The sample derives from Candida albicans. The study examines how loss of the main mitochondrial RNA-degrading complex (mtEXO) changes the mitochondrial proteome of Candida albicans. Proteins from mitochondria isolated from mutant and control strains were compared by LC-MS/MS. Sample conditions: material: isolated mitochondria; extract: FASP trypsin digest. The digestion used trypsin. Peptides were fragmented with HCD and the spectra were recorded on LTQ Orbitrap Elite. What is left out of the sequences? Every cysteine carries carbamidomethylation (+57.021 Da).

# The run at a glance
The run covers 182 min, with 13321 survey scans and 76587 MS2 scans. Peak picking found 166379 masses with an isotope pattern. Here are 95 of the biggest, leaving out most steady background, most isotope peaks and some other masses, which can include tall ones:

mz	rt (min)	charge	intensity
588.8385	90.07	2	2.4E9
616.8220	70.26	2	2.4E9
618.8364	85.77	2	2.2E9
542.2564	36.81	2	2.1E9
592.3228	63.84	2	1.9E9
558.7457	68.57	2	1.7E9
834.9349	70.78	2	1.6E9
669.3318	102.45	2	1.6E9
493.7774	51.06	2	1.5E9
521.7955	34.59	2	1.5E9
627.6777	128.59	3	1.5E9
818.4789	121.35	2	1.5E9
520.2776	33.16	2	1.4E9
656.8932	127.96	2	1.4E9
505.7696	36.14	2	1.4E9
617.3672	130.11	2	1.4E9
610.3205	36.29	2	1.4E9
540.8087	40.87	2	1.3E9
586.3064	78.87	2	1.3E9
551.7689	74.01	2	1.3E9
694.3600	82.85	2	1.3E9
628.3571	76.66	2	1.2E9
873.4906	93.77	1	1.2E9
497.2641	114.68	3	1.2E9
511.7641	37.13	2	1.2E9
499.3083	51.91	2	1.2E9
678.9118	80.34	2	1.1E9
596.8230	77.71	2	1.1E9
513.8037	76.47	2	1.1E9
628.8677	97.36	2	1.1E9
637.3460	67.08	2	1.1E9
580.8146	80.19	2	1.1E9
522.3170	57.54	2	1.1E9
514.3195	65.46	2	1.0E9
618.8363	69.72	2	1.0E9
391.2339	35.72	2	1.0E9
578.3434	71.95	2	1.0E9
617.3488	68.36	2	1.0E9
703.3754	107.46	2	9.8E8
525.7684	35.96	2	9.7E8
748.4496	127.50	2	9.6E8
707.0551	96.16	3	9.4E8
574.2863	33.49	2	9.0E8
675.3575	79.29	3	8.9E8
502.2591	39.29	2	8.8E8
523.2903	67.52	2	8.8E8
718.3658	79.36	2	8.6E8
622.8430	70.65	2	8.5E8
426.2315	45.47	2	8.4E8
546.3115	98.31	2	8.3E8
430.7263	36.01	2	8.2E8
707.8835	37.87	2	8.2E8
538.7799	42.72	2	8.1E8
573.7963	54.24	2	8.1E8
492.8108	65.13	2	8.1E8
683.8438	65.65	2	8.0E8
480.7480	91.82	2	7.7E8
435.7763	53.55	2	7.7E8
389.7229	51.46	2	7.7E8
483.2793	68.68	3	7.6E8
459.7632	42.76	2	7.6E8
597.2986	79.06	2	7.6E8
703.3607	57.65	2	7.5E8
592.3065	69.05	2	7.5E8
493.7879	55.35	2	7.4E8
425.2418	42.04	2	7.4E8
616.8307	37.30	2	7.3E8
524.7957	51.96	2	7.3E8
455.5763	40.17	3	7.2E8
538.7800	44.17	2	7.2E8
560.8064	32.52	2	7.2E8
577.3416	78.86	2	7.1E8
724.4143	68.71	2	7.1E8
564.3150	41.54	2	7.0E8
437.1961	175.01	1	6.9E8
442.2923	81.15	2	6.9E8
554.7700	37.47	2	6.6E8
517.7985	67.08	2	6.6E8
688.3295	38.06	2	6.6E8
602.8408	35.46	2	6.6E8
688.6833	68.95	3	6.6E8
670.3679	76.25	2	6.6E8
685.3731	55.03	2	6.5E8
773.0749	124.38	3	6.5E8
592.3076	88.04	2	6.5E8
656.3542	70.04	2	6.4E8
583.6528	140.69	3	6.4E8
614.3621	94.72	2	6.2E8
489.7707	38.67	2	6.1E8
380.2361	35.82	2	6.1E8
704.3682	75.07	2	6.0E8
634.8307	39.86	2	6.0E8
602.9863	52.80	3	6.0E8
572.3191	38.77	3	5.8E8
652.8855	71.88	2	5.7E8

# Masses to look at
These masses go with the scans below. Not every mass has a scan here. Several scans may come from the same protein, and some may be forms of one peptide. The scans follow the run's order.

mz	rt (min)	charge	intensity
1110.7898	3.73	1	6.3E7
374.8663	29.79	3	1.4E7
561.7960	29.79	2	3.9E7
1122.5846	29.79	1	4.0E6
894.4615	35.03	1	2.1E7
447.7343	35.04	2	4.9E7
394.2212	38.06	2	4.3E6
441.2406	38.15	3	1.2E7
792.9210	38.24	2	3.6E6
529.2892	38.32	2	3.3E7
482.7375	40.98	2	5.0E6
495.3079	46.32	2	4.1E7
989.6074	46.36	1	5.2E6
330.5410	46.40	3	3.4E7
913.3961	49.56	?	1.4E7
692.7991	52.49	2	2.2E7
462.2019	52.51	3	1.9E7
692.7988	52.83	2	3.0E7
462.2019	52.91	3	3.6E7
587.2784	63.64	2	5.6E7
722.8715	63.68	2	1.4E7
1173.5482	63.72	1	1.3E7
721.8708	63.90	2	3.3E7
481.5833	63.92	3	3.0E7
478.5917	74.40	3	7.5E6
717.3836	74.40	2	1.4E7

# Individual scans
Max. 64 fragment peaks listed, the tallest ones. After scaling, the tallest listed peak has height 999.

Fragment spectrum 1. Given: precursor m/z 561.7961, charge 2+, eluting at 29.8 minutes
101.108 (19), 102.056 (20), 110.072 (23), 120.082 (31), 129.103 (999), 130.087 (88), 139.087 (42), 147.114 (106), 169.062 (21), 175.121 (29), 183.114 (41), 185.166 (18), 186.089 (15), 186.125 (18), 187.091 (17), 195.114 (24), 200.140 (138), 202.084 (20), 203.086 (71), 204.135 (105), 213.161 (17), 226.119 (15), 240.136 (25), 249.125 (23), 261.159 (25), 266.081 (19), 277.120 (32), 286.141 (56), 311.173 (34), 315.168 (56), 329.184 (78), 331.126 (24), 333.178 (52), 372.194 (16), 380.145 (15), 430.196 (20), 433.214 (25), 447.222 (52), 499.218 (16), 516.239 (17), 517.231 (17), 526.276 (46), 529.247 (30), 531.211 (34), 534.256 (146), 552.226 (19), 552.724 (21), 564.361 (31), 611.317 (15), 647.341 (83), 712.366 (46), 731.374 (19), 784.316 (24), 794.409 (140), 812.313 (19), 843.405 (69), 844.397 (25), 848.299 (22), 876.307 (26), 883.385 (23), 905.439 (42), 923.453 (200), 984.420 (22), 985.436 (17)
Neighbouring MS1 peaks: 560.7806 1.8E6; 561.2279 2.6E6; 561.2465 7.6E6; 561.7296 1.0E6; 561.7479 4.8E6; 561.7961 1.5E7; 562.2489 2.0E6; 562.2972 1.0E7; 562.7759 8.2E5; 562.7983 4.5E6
Ions assigned: 147.114 is y1, 204.135 is y2, 333.178 is y3, 447.222 is y4, 534.256 is y5, 647.341 is y6, 794.409 is y7, 923.453 is y8, 526.276 is y9^2, 200.140 is b2, 329.184 is b3, 129.103 is y1-18, 130.087 is y1-17, 186.125 is y2-18, 315.168 is y3-18, 430.196 is y4-17, 516.239 is y5-18, 517.231 is y5-17, 905.439 is y8-18, 183.114 is b2-17, 311.173 is b3-18, 202.084 is int SN, 249.125 is int EF-28, 261.159 is int FL, 277.120 is int EF, 331.126 is int SNE, 101.108 is imm(K), 102.056 is imm(E), 120.082 is imm(F)
Suggested sequence: AKEFLSNEGK (99%)
Protein: Uncharacterized protein (CAALFM_C202310WA, A0A1D8PGJ9)

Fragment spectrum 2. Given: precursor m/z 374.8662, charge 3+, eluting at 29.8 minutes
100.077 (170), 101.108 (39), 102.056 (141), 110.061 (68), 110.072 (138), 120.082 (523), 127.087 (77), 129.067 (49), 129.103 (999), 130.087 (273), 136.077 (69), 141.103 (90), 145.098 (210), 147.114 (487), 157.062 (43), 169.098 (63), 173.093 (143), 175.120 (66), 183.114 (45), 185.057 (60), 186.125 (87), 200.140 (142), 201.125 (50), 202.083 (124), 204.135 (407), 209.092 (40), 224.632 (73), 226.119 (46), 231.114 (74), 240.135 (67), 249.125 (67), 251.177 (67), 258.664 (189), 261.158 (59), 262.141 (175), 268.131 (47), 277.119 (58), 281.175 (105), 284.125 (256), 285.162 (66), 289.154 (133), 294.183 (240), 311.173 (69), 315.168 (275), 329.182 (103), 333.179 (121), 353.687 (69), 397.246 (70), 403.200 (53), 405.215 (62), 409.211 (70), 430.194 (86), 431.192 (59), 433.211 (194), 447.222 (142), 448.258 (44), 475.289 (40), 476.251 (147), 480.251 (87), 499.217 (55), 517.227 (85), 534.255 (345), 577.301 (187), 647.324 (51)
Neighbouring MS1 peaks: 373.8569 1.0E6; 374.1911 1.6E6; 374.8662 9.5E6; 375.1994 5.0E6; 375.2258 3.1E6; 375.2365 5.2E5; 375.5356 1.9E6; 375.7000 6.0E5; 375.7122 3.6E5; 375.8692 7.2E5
Same neutral mass as scan 1, in a different charge state and at about the same time. Shared peaks include scan 1's b2, b3, y1, y2, y3, y4 and y5.
Ions assigned: 147.114 is y1, 204.135 is y2, 333.179 is y3, 447.222 is y4, 534.255 is y5, 200.140 is b2, 329.182 is b3, 476.251 is b4, 129.103 is y1-18, 130.087 is y1-17, 186.125 is y2-18, 315.168 is y3-18, 430.194 is y4-17, 517.227 is y5-17, 183.114 is b2-17, 311.173 is b3-18, 448.258 is a4, 405.215 is int KEF, 101.108 is imm(K), 102.056 is imm(E), 120.082 is imm(F)
Suggested sequence: AKEFLSNEGK (99%)
Protein: Uncharacterized protein (CAALFM_C202310WA, A0A1D8PGJ9)

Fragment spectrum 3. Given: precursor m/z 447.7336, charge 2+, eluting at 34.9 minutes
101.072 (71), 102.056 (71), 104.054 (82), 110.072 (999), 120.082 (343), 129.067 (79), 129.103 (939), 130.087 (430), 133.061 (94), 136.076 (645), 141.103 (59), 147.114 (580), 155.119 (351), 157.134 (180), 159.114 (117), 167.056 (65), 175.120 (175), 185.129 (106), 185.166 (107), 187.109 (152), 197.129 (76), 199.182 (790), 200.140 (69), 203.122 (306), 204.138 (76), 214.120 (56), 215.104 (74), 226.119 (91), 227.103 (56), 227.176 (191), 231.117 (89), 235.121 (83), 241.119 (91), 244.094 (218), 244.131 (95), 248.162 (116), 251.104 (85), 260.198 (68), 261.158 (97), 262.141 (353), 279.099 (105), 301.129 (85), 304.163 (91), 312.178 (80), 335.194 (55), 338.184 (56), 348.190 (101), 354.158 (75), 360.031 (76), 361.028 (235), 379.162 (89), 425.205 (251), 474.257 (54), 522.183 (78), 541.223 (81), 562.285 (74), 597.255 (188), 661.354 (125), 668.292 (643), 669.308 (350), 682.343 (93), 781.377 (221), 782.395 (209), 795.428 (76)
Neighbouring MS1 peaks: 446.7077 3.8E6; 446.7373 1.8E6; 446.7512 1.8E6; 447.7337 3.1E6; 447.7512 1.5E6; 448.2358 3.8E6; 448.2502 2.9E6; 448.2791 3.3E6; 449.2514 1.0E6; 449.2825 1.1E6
Ions assigned: 147.114 is y1, 262.141 is y2, 425.205 is y3, 597.255 is y5, 668.292 is y6, 781.377 is y7, 227.176 is b2, 129.103 is y1-18, 130.087 is y1-17, 244.131 is y2-18, 199.182 is a2, 244.094 is int AGD, 136.076 is imm(Y)
Suggested sequence: ILAGDYDK (99%)
Protein: Uncharacterized protein (CAALFM_C202310WA, A0A1D8PGJ9)

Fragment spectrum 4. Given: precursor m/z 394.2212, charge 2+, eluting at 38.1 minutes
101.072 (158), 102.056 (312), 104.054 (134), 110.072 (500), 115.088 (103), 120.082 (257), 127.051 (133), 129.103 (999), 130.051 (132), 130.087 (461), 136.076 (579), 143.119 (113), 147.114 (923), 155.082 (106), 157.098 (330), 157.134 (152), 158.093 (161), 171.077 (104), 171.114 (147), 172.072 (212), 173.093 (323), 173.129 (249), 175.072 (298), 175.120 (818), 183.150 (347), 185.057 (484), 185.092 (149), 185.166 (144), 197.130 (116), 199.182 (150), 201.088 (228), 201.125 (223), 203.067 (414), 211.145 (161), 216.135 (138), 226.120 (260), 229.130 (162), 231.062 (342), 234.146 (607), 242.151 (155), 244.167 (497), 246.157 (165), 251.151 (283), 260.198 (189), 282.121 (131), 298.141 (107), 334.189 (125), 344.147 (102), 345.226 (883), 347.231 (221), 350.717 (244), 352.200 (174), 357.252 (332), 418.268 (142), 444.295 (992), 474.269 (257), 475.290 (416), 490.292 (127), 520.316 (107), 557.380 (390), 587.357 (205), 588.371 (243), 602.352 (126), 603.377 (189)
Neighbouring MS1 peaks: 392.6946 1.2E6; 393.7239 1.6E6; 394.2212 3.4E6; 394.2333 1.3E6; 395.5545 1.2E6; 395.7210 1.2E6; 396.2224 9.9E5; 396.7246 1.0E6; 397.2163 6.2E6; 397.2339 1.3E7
Ions assigned: 175.120 is y1, 246.157 is y2, 345.226 is y3, 444.295 is y4, 557.380 is y5, 231.062 is b2, 344.147 is b3, 158.093 is y1-17, 229.130 is y2-17, 203.067 is a2
Suggested sequence: DDLVVAR (95%)
Protein: Uncharacterized protein (CAALFM_C202310WA, A0A1D8PGJ9)

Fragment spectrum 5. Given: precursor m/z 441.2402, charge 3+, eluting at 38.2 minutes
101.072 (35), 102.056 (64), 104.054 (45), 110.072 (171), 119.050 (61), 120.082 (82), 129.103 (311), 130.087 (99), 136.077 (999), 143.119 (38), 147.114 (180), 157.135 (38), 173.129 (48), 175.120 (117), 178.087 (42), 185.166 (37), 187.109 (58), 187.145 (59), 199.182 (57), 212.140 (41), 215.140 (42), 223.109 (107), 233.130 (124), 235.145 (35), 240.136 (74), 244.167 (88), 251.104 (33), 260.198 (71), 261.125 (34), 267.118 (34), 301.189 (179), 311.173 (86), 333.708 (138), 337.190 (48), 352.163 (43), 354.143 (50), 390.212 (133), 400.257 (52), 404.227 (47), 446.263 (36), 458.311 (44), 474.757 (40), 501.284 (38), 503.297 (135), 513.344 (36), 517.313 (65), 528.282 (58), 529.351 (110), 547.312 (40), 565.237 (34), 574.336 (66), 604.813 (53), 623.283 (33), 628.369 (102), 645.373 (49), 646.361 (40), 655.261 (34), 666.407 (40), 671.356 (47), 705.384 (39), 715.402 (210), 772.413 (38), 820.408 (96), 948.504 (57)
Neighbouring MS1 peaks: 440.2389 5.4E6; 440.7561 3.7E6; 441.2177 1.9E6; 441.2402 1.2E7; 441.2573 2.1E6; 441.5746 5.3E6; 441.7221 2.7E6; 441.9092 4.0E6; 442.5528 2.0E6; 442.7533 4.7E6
Ions assigned: 147.114 is y1, 260.198 is y2, 446.263 is y4, 547.312 is y5, 705.384 is y7, 820.408 is y8, 948.504 is y9, 474.757 is y9^2, 604.813 is y11^2, 129.103 is y1-18, 130.087 is y1-17, 102.056 is imm(E), 136.077 is imm(Y)
Suggested sequence: IPYKDASTGELK (99%)
Protein: Uncharacterized protein (CAALFM_C202310WA, A0A1D8PGJ9)
Probable co-eluting peptide: YSDLVGPK/2 at m/z 439.74, with 244.167 is y2, 251.104 is b2, 301.189 is y3, 400.257 is y4, 513.344 is y5, 628.369 is y6, 715.402 is y7

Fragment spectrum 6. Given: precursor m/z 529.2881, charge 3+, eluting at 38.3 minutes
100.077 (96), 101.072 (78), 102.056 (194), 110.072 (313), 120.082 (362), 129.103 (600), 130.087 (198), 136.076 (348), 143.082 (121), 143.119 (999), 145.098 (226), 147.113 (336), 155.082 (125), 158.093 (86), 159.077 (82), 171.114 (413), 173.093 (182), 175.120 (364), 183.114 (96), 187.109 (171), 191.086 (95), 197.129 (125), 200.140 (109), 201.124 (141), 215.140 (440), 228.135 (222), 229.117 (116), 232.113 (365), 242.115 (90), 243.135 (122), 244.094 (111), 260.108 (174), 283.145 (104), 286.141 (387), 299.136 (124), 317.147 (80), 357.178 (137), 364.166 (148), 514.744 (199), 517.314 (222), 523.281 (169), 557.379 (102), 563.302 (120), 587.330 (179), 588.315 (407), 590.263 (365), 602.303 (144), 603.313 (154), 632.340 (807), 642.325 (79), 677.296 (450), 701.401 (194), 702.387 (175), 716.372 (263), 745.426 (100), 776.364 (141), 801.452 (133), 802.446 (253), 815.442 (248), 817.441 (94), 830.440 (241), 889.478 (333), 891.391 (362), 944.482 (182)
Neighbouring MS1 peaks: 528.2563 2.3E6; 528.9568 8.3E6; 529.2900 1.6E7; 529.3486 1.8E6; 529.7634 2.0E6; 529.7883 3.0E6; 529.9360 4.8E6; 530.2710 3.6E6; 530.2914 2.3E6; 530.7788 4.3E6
Ions assigned: 175.120 is y1, 557.379 is y5, 642.325 is b5, 514.744 is b8^2, 158.093 is y1-17, 523.281 is prec-17^3, 101.072 is imm(Q), 102.056 is imm(E)
Suggested sequence: REIQDRDDLVVAR via the M+1 peak (25%)
Protein: Uncharacterized protein (CAALFM_C202310WA, A0A1D8PGJ9), if the peptide is right

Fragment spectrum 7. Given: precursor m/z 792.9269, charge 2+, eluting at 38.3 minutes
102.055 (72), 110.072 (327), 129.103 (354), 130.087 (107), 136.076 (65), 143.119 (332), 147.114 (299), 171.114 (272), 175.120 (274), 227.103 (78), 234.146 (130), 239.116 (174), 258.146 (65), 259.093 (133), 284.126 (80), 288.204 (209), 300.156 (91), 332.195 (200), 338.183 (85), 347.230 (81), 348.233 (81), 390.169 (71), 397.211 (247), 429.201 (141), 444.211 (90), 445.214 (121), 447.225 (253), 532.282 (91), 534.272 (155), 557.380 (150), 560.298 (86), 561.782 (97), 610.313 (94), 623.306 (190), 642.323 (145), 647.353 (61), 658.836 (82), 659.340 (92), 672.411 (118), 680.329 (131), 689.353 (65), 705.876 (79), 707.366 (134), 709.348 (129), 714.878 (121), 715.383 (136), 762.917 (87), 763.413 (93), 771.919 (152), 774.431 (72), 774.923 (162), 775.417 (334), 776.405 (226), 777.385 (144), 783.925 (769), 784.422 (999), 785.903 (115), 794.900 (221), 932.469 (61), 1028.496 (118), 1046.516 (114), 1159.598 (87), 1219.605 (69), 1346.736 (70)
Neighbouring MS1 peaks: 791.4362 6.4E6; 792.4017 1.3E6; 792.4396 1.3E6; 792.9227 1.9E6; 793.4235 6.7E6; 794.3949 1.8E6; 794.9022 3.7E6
Ions assigned: 175.120 is y1, 557.380 is y5, 672.411 is y6, 714.878 is y12^2, 642.323 is b5, 705.876 is b12^2, 783.925 is prec-18^2, 784.422 is prec-17^2, 102.055 is imm(E), 715.383 is y12^2 M+1
Suggested sequence: REIQDRDDLVVAR (65%)
Protein: Uncharacterized protein (CAALFM_C202310WA, A0A1D8PGJ9), if the peptide is right

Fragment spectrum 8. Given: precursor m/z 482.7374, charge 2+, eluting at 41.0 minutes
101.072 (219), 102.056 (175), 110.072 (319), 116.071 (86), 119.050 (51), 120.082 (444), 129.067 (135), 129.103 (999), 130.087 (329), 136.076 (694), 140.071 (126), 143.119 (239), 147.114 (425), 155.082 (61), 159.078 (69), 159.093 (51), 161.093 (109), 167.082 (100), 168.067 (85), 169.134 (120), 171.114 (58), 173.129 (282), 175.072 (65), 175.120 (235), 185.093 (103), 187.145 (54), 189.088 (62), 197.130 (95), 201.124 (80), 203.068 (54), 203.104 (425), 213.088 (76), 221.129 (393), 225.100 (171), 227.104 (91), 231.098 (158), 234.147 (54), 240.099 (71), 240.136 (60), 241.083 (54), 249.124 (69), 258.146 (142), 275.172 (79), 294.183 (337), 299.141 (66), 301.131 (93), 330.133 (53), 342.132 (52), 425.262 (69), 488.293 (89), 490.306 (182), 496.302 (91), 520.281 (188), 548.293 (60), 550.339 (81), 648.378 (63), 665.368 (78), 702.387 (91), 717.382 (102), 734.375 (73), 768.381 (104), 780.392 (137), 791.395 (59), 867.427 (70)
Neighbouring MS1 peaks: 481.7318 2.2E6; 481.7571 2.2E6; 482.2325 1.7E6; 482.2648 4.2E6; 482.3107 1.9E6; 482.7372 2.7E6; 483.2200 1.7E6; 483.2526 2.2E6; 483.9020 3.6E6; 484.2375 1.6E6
Ions assigned: 147.114 is y1, 294.183 is y2, 490.306 is y4, 734.375 is y6, 231.098 is b2, 129.103 is y1-18, 130.087 is y1-17, 213.088 is b2-18, 342.132 is b3-18, 203.104 is a2, 102.056 is imm(E), 120.082 is imm(F)
Suggested sequence: TEEDPVFK (98%)
Protein: Uncharacterized protein (CAALFM_C202310WA, A0A1D8PGJ9)

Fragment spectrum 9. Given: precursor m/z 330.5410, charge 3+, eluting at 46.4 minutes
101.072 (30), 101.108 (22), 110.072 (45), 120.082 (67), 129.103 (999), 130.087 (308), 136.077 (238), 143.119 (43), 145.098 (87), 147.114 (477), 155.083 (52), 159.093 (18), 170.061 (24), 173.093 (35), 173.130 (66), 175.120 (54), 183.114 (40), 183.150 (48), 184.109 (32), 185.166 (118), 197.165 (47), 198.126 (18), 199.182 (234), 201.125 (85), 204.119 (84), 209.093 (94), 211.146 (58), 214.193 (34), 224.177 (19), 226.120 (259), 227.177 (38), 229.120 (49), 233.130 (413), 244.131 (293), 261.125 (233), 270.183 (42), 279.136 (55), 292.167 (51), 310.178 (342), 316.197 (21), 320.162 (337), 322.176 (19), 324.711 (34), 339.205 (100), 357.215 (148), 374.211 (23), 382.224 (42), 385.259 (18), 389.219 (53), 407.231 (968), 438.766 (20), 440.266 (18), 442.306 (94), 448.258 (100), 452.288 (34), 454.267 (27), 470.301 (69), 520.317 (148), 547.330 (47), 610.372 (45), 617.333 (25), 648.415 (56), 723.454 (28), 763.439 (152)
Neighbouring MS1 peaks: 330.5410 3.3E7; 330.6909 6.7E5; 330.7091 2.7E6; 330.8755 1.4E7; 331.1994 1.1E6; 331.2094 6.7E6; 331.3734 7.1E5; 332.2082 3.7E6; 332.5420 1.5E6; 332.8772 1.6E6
Ions assigned: 147.114 is y1, 310.178 is y2, 407.231 is y3, 204.119 is y3^2, 520.317 is y4, 648.415 is y5, 324.711 is y5^2, 763.439 is y6, 382.224 is y6^2, 438.766 is y7^2, 227.177 is b2, 470.301 is b4, 129.103 is y1-18, 130.087 is y1-17, 292.167 is y2-18, 389.219 is y3-18, 316.197 is y5-17^2, 452.288 is b4-18, 199.182 is a2, 442.306 is a4, 183.150 is int IP-28, 201.125 is int ID-28, 211.146 is int IP, 229.120 is int ID, 233.130 is int PY-28, 244.131 is int DK, 261.125 is int PY, 357.215 is int IDK, 374.211 is int IPY, 454.267 is int DKIP, 101.108 is imm(K), 136.077 is imm(Y)
Suggested sequence: IIDKIPYK (99%)
Protein: Uncharacterized protein (CAALFM_C202310WA, A0A1D8PGJ9)

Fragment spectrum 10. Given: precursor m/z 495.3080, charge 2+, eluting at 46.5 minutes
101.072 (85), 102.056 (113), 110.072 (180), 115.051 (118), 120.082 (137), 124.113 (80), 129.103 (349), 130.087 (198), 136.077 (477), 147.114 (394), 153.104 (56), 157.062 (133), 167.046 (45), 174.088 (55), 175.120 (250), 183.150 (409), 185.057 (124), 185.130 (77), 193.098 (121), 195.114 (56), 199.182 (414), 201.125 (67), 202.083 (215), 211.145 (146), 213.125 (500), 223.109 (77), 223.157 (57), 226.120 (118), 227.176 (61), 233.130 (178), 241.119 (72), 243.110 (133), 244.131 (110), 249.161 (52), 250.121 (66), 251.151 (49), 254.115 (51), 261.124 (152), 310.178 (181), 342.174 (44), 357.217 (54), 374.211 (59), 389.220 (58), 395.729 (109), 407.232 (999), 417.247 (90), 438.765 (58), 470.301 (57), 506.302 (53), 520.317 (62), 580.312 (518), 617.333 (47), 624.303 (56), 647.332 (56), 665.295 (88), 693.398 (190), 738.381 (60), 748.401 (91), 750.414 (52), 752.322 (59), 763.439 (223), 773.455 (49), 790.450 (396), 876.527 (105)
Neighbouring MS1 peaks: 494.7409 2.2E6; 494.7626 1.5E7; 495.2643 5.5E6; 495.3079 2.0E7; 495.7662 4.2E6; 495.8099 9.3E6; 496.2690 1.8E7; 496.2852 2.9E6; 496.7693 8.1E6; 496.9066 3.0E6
The same neutral mass as scan 9, at another charge and at about the same time. The peaks in common include scan 9's b2, b4, y1, y2, y3, y4, y6 and y7^2.
Ions assigned: 147.114 is y1, 310.178 is y2, 407.232 is y3, 520.317 is y4, 763.439 is y6, 876.527 is y7, 438.765 is y7^2, 227.176 is b2, 470.301 is b4, 129.103 is y1-18, 130.087 is y1-17, 389.220 is y3-18, 199.182 is a2, 357.217 is int IDK, 374.211 is int IPY, 136.077 is imm(Y)
Suggested sequence: IIDKIPYK (99%)
Protein: Uncharacterized protein (CAALFM_C202310WA, A0A1D8PGJ9)
Probable co-eluting peptide: SNPIYIER/2 at m/z 496.27, with 175.120 is y1, 202.083 is b2, 417.247 is y3, 580.312 is y4, 693.398 is y5, 790.450 is y6

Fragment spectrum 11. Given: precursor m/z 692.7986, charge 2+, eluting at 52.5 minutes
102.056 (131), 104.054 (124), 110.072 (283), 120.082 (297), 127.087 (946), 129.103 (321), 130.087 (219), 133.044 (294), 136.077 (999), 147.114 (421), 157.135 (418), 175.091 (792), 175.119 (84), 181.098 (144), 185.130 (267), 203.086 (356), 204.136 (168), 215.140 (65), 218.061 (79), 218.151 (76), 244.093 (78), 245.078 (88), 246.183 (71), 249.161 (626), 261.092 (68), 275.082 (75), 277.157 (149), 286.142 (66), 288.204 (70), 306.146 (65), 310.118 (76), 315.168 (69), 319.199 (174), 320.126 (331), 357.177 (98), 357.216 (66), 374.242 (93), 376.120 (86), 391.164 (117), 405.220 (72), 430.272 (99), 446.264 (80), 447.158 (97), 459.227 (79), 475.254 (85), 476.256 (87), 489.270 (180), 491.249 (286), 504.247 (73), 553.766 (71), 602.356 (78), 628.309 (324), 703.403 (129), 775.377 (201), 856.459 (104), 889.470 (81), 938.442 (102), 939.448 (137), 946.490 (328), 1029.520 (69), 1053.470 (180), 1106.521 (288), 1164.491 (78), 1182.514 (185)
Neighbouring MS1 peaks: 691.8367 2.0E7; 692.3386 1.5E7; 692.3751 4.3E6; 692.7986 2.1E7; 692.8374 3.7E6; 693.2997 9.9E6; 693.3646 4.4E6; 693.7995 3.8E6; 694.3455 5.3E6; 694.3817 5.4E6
Ions assigned: 147.114 is y1, 218.151 is y2, 319.199 is y3, 491.249 is y5, 628.309 is y6, 775.377 is y7, 938.442 is y8, 1053.470 is y9, 1182.514 is y10, 203.086 is b2, 447.158 is b4, 129.103 is y1-18, 130.087 is y1-17, 306.146 is y6-17^2, 175.091 is a2, 245.078 is int ED, 261.092 is int ME, 310.118 is int HGD, 376.120 is int MED, 102.056 is imm(E), 104.054 is imm(M), 110.072 is imm(H), 120.082 is imm(F), 136.077 is imm(Y)
Suggested sequence: AMEDYFHGDTAK (99%)
Protein: Uncharacterized protein (CAALFM_C202310WA, A0A1D8PGJ9)
Probable co-eluting peptide: IYCGGETIDQVK/2 at m/z 691.84, with 246.183 is y2, 277.157 is b2, 374.242 is y3, 489.270 is y4, 602.356 is y5, 703.403 is y6, 889.470 is y8, 946.490 is y9, 1106.521 is y10

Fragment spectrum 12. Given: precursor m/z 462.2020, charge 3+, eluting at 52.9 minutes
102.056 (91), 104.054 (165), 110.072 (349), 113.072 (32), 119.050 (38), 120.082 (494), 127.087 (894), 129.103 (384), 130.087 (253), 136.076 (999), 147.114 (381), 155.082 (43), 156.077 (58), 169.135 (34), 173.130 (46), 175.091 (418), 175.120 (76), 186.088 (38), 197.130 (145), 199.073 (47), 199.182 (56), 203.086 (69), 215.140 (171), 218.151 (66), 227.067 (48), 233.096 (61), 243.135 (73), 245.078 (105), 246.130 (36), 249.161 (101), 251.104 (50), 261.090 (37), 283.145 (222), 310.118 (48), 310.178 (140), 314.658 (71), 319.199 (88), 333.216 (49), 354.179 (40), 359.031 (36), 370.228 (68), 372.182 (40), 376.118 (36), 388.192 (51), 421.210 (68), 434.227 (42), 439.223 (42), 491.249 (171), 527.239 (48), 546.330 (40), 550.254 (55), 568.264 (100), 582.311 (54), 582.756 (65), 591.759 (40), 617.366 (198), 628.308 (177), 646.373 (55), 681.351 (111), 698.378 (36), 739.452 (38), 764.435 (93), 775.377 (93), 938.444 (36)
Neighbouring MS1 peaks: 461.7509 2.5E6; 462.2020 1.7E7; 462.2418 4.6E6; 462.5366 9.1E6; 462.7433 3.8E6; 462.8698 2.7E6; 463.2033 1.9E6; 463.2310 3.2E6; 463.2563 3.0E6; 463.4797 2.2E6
The same neutral mass as scan 11, at another charge and at about the same time. The peaks in common include that scan's b2, y1, y2, y3, y5, y6, y7 and y8.
Ions assigned: 147.114 is y1, 218.151 is y2, 319.199 is y3, 434.227 is y4, 491.249 is y5, 246.130 is y5^2, 628.308 is y6, 314.658 is y6^2, 775.377 is y7, 388.192 is y7^2, 938.444 is y8, 527.239 is y9^2, 591.759 is y10^2, 203.086 is b2, 129.103 is y1-18, 130.087 is y1-17, 582.756 is y10-18^2, 175.091 is a2, 227.067 is int ED-18, 233.096 is int ME-28, 245.078 is int ED, 261.090 is int ME, 310.118 is int HGD, 376.118 is int MED, 102.056 is imm(E), 104.054 is imm(M), 110.072 is imm(H), 120.082 is imm(F), 136.076 is imm(Y)
Suggested sequence: AMEDYFHGDTAK (99%)
Protein: Uncharacterized protein (CAALFM_C202310WA, A0A1D8PGJ9)

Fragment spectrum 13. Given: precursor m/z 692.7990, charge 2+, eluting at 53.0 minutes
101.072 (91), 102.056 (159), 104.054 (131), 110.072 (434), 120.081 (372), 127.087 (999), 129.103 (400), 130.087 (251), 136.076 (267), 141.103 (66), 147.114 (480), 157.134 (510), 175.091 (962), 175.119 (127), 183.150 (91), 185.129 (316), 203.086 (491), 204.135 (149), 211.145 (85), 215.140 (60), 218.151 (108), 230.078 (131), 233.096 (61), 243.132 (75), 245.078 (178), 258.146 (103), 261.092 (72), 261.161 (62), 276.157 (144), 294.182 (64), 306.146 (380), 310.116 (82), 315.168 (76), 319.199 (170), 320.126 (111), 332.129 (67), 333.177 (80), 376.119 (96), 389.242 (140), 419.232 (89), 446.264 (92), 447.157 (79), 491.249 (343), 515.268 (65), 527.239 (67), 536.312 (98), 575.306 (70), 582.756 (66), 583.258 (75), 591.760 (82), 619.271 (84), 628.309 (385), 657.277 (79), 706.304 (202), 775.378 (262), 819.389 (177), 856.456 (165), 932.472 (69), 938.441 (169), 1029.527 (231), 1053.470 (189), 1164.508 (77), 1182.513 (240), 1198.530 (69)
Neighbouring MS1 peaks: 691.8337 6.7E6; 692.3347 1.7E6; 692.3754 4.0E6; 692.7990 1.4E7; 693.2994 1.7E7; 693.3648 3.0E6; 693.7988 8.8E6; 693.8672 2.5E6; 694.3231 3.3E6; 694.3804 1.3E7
Same neutral mass as scan 12, at another charge and at about the same time. The peaks in common include scan 12's y2, y3, y5, y6, y7, y8, y9^2 and y10^2.
Ions assigned: 147.114 is y1, 218.151 is y2, 319.199 is y3, 491.249 is y5, 628.309 is y6, 775.378 is y7, 938.441 is y8, 1053.470 is y9, 527.239 is y9^2, 1182.513 is y10, 591.760 is y10^2, 657.277 is y11^2, 203.086 is b2, 332.129 is b3, 447.157 is b4, 129.103 is y1-18, 130.087 is y1-17, 306.146 is y6-17^2, 1164.508 is y10-18, 582.756 is y10-18^2, 175.091 is a2, 233.096 is int ME-28, 245.078 is int ED, 261.092 is int ME, 310.116 is int HGD, 376.119 is int MED, 102.056 is imm(E), 104.054 is imm(M), 110.072 is imm(H), 120.081 is imm(F), 136.076 is imm(Y), 583.258 is y10-18^2 M+1
Suggested sequence: AMEDYFHGDTAK (99%)
Protein: Uncharacterized protein (CAALFM_C202310WA, A0A1D8PGJ9)

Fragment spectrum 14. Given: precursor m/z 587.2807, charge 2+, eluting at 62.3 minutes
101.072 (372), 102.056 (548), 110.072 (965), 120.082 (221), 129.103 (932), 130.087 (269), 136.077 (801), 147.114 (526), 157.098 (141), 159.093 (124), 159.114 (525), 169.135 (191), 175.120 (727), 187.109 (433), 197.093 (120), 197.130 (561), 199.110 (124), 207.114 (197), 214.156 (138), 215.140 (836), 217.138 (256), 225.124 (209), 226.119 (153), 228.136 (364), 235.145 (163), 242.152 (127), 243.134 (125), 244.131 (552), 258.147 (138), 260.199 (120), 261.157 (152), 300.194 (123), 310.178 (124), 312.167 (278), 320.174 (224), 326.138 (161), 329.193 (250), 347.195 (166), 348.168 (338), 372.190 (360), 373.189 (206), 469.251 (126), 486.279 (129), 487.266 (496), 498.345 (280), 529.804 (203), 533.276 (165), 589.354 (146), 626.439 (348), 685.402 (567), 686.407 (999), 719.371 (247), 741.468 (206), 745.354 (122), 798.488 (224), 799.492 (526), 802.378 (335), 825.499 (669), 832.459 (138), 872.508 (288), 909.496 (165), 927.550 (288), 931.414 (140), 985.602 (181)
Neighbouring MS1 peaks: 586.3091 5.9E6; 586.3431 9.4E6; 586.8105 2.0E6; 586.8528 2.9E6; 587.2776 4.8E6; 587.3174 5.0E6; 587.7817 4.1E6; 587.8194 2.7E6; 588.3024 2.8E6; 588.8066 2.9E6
Ions assigned: 147.114 is y1, 347.195 is y3, 533.276 is y4, 745.354 is y6, 802.378 is y7, 931.414 is y8, 243.134 is b2, 129.103 is y1-18, 130.087 is y1-17, 258.147 is y2-18, 225.124 is b2-18, 102.056 is a1, 215.140 is a2, 159.093 is imm(W)
Suggested sequence: ELEGPDWAEK (99%)
Protein: Uncharacterized protein (CAALFM_C202310WA, A0A1D8PGJ9)

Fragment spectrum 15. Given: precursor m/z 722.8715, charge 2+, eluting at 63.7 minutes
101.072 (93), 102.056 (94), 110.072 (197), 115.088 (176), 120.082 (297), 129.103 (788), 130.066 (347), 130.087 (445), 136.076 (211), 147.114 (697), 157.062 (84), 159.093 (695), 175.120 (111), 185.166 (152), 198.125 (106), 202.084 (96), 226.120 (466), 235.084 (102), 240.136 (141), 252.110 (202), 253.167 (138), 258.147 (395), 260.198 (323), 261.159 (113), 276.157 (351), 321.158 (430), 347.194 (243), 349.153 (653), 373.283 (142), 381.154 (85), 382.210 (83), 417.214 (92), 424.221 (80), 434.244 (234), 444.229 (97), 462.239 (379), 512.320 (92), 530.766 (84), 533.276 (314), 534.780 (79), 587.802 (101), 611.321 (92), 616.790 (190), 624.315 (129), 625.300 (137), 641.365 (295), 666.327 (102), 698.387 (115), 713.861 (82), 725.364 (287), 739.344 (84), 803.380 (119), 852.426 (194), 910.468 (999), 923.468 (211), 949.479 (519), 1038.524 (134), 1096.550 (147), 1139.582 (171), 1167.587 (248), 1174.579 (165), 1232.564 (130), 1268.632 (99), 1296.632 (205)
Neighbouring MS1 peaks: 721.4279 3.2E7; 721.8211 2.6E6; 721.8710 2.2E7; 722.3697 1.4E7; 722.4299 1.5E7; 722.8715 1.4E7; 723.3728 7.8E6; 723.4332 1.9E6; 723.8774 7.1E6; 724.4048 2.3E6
Ions assigned: 147.114 is y1, 276.157 is y2, 347.194 is y3, 533.276 is y4, 512.320 is b4, 641.365 is b5, 698.387 is b6, 910.468 is b8, 1096.550 is b9, 1167.587 is b10, 1296.632 is b11, 129.103 is y1-18, 130.087 is y1-17, 258.147 is y2-18, 253.167 is b2-17, 382.210 is b3-17, 1268.632 is a11, 102.056 is imm(E), 159.093 is imm(W)
Suggested sequence: LRELEGPDWAEK via the M+2 peak (99%)
Protein: Uncharacterized protein (CAALFM_C202310WA, A0A1D8PGJ9)

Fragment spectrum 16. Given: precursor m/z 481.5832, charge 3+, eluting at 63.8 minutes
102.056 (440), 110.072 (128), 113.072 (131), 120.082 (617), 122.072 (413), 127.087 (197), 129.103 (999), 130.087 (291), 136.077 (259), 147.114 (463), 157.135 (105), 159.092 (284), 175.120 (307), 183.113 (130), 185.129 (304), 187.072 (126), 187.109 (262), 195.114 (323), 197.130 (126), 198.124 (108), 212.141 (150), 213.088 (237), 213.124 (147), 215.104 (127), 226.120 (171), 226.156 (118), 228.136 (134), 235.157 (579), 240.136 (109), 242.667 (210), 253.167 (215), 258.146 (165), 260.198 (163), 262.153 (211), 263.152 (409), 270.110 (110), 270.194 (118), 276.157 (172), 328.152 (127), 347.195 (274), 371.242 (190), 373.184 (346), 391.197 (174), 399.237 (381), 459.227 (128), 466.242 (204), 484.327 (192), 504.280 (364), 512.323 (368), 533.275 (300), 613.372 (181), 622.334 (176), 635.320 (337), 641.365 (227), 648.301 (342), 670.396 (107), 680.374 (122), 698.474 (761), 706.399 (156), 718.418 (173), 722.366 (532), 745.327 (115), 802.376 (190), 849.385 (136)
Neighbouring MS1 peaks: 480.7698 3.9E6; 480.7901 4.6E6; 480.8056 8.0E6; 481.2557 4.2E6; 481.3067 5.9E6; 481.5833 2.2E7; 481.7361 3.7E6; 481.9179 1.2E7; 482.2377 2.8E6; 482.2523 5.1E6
Compared with scan 14, the neutral mass is about 269.18 Da heavier. The peaks in common include scan 14's y1, y3, y4 and y7. Moved by the same mass: that scan's b2 to 512.323 (b4 here).
Ions assigned: 147.114 is y1, 276.157 is y2, 347.195 is y3, 533.275 is y4, 648.301 is y5, 373.184 is y6^2, 802.376 is y7, 270.194 is b2, 399.237 is b3, 512.323 is b4, 641.365 is b5, 129.103 is y1-18, 130.087 is y1-17, 258.146 is y2-18, 253.167 is b2-17, 127.087 is b2-17^2, 680.374 is b6-18, 371.242 is a3, 484.327 is a4, 613.372 is a5, 270.110 is int GPD, 102.056 is imm(E), 159.092 is imm(W)
Suggested sequence: LRELEGPDWAEK (99%)
Protein: Uncharacterized protein (CAALFM_C202310WA, A0A1D8PGJ9)

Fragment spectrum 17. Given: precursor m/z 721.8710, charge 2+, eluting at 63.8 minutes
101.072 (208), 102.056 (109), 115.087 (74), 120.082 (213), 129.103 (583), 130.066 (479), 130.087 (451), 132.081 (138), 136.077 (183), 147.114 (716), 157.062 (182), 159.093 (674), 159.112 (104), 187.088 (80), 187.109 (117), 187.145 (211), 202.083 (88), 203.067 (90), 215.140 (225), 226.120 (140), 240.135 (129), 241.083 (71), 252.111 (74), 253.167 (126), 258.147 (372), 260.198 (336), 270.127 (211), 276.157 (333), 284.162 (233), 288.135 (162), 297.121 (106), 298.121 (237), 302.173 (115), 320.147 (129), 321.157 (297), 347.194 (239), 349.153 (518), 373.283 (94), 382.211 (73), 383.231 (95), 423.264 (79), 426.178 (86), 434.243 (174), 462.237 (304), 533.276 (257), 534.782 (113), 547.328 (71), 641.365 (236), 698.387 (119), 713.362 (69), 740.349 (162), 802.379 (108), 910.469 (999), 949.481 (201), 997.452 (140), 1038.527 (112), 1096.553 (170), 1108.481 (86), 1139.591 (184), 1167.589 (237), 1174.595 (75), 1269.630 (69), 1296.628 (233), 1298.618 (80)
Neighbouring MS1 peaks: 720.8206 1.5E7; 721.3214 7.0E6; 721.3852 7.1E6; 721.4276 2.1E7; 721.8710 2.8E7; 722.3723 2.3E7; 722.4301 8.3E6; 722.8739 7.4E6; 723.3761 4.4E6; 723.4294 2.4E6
The same neutral mass as scan 16, at another charge and at about the same time. Recurring here: that scan's b5, y1, y2, y3, y4 and y7.
Ions assigned: 147.114 is y1, 276.157 is y2, 347.194 is y3, 533.276 is y4, 802.379 is y7, 641.365 is b5, 698.387 is b6, 910.469 is b8, 1096.553 is b9, 1167.589 is b10, 1296.628 is b11, 129.103 is y1-18, 130.087 is y1-17, 258.147 is y2-18, 253.167 is b2-17, 382.211 is b3-17, 1139.591 is a10, 713.362 is prec-17^2, 102.056 is imm(E), 159.093 is imm(W)
Suggested sequence: LRELEGPDWAEK (99%)
Protein: Uncharacterized protein (CAALFM_C202310WA, A0A1D8PGJ9)

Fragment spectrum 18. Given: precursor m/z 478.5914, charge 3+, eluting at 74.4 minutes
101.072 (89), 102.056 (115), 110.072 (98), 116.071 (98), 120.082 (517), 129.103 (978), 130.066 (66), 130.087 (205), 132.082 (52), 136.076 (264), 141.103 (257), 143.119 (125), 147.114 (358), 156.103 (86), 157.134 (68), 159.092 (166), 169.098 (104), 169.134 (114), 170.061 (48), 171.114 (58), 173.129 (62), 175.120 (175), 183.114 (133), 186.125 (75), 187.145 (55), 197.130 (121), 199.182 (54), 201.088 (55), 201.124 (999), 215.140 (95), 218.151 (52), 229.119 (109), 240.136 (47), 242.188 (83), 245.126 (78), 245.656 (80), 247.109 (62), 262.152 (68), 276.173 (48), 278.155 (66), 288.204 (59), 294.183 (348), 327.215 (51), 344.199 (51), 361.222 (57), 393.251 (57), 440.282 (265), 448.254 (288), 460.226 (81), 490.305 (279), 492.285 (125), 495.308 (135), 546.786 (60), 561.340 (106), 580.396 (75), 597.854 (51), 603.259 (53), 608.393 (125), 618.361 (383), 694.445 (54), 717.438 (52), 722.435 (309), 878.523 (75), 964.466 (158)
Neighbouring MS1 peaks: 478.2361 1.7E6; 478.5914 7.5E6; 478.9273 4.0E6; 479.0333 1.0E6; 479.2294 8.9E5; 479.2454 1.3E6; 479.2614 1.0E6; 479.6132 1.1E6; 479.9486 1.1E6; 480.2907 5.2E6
Compared with scan 8, the neutral mass is about 469.29 Da heavier. Shared peaks include that scan's y1, y2 and y4.
Ions assigned: 147.114 is y1, 294.183 is y2, 393.251 is y3, 197.130 is y3^2, 490.305 is y4, 245.656 is y4^2, 964.466 is y8, 546.786 is y9^2, 229.119 is b2, 129.103 is y1-18, 130.087 is y1-17, 276.173 is y2-18, 201.124 is a2, 344.199 is int PVF, 102.056 is imm(E), 120.082 is imm(F)
Suggested sequence: DLIKTEEDPVFK (99%)
Protein: Uncharacterized protein (CAALFM_C202310WA, A0A1D8PGJ9)

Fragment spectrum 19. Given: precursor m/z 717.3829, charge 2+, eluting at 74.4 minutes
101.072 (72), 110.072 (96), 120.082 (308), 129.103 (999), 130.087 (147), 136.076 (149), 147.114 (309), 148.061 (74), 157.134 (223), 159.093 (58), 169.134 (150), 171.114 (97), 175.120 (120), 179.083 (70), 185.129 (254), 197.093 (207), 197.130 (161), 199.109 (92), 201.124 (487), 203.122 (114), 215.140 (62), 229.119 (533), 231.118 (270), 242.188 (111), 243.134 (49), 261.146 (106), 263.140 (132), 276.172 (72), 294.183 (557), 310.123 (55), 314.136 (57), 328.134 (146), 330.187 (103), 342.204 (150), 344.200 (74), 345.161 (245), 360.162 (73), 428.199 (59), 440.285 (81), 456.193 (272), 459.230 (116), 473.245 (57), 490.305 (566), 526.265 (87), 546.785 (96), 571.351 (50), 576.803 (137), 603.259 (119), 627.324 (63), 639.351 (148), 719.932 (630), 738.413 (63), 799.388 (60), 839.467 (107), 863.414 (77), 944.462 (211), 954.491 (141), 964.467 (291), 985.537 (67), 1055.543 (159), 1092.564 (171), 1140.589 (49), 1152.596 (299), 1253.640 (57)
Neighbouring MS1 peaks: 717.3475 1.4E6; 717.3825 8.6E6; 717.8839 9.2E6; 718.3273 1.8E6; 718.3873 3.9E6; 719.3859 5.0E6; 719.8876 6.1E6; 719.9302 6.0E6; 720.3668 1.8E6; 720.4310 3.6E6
Same neutral mass as scan 18, in a different charge state and at about the same time. Shared peaks include that scan's b2, y1, y2, y4, y8 and y9^2.
Ions assigned: 147.114 is y1, 294.183 is y2, 490.305 is y4, 863.414 is y7, 964.467 is y8, 1092.564 is y9, 546.785 is y9^2, 229.119 is b2, 342.204 is b3, 571.351 is b5, 944.462 is b8, 1140.589 is b10, 129.103 is y1-18, 130.087 is y1-17, 276.172 is y2-18, 201.124 is a2, 344.200 is int PVF, 459.230 is int DPVF, 120.082 is imm(F)
Suggested sequence: DLIKTEEDPVFK (99%)
Protein: Uncharacterized protein (CAALFM_C202310WA, A0A1D8PGJ9)

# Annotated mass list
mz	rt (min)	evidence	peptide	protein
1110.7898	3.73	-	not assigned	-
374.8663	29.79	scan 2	AKEFLSNEGK	Uncharacterized protein (A0A1D8PGJ9)
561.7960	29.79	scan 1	AKEFLSNEGK	Uncharacterized protein (A0A1D8PGJ9)
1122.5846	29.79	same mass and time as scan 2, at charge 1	AKEFLSNEGK	Uncharacterized protein (A0A1D8PGJ9)
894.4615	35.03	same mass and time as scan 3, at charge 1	ILAGDYDK	Uncharacterized protein (A0A1D8PGJ9)
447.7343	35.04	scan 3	ILAGDYDK	Uncharacterized protein (A0A1D8PGJ9)
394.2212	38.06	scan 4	DDLVVAR	Uncharacterized protein (A0A1D8PGJ9)
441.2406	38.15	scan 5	IPYKDASTGELK	Uncharacterized protein (A0A1D8PGJ9)
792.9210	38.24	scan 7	REIQDRDDLVVAR (uncertain)	Uncharacterized protein (A0A1D8PGJ9), if the peptide is right
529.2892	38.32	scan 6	REIQDRDDLVVAR via the M+1 peak (only a guess)	Uncharacterized protein (A0A1D8PGJ9), if the peptide is right
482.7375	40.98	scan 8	TEEDPVFK	Uncharacterized protein (A0A1D8PGJ9)
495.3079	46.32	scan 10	IIDKIPYK	Uncharacterized protein (A0A1D8PGJ9)
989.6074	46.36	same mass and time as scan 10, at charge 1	IIDKIPYK	Uncharacterized protein (A0A1D8PGJ9)
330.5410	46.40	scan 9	IIDKIPYK	Uncharacterized protein (A0A1D8PGJ9)
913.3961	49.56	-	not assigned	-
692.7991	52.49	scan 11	AMEDYFHGDTAK	Uncharacterized protein (A0A1D8PGJ9)
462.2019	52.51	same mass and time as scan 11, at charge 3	AMEDYFHGDTAK	Uncharacterized protein (A0A1D8PGJ9)
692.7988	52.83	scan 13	AMEDYFHGDTAK	Uncharacterized protein (A0A1D8PGJ9)
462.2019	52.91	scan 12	AMEDYFHGDTAK	Uncharacterized protein (A0A1D8PGJ9)
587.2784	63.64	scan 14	ELEGPDWAEK	Uncharacterized protein (A0A1D8PGJ9)
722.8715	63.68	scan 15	LRELEGPDWAEK via the M+2 peak	Uncharacterized protein (A0A1D8PGJ9)
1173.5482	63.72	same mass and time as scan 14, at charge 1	ELEGPDWAEK	Uncharacterized protein (A0A1D8PGJ9)
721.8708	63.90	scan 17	LRELEGPDWAEK	Uncharacterized protein (A0A1D8PGJ9)
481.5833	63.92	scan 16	LRELEGPDWAEK	Uncharacterized protein (A0A1D8PGJ9)
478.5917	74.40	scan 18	DLIKTEEDPVFK	Uncharacterized protein (A0A1D8PGJ9)
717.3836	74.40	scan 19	DLIKTEEDPVFK	Uncharacterized protein (A0A1D8PGJ9)

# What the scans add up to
- Scans 1, 2, 3, 4, 5, 8, 9, 10, 11, 12, 13, 14, 15, 16, 17, 18 and 19: 10 peptides of Uncharacterized protein (CAALFM_C202310WA, A0A1D8PGJ9). These scans cover residues 110-125, 164-175, 181-202, 211-225 and 236-247 of its 248 residues. Scans 6 and 7 may belong here too.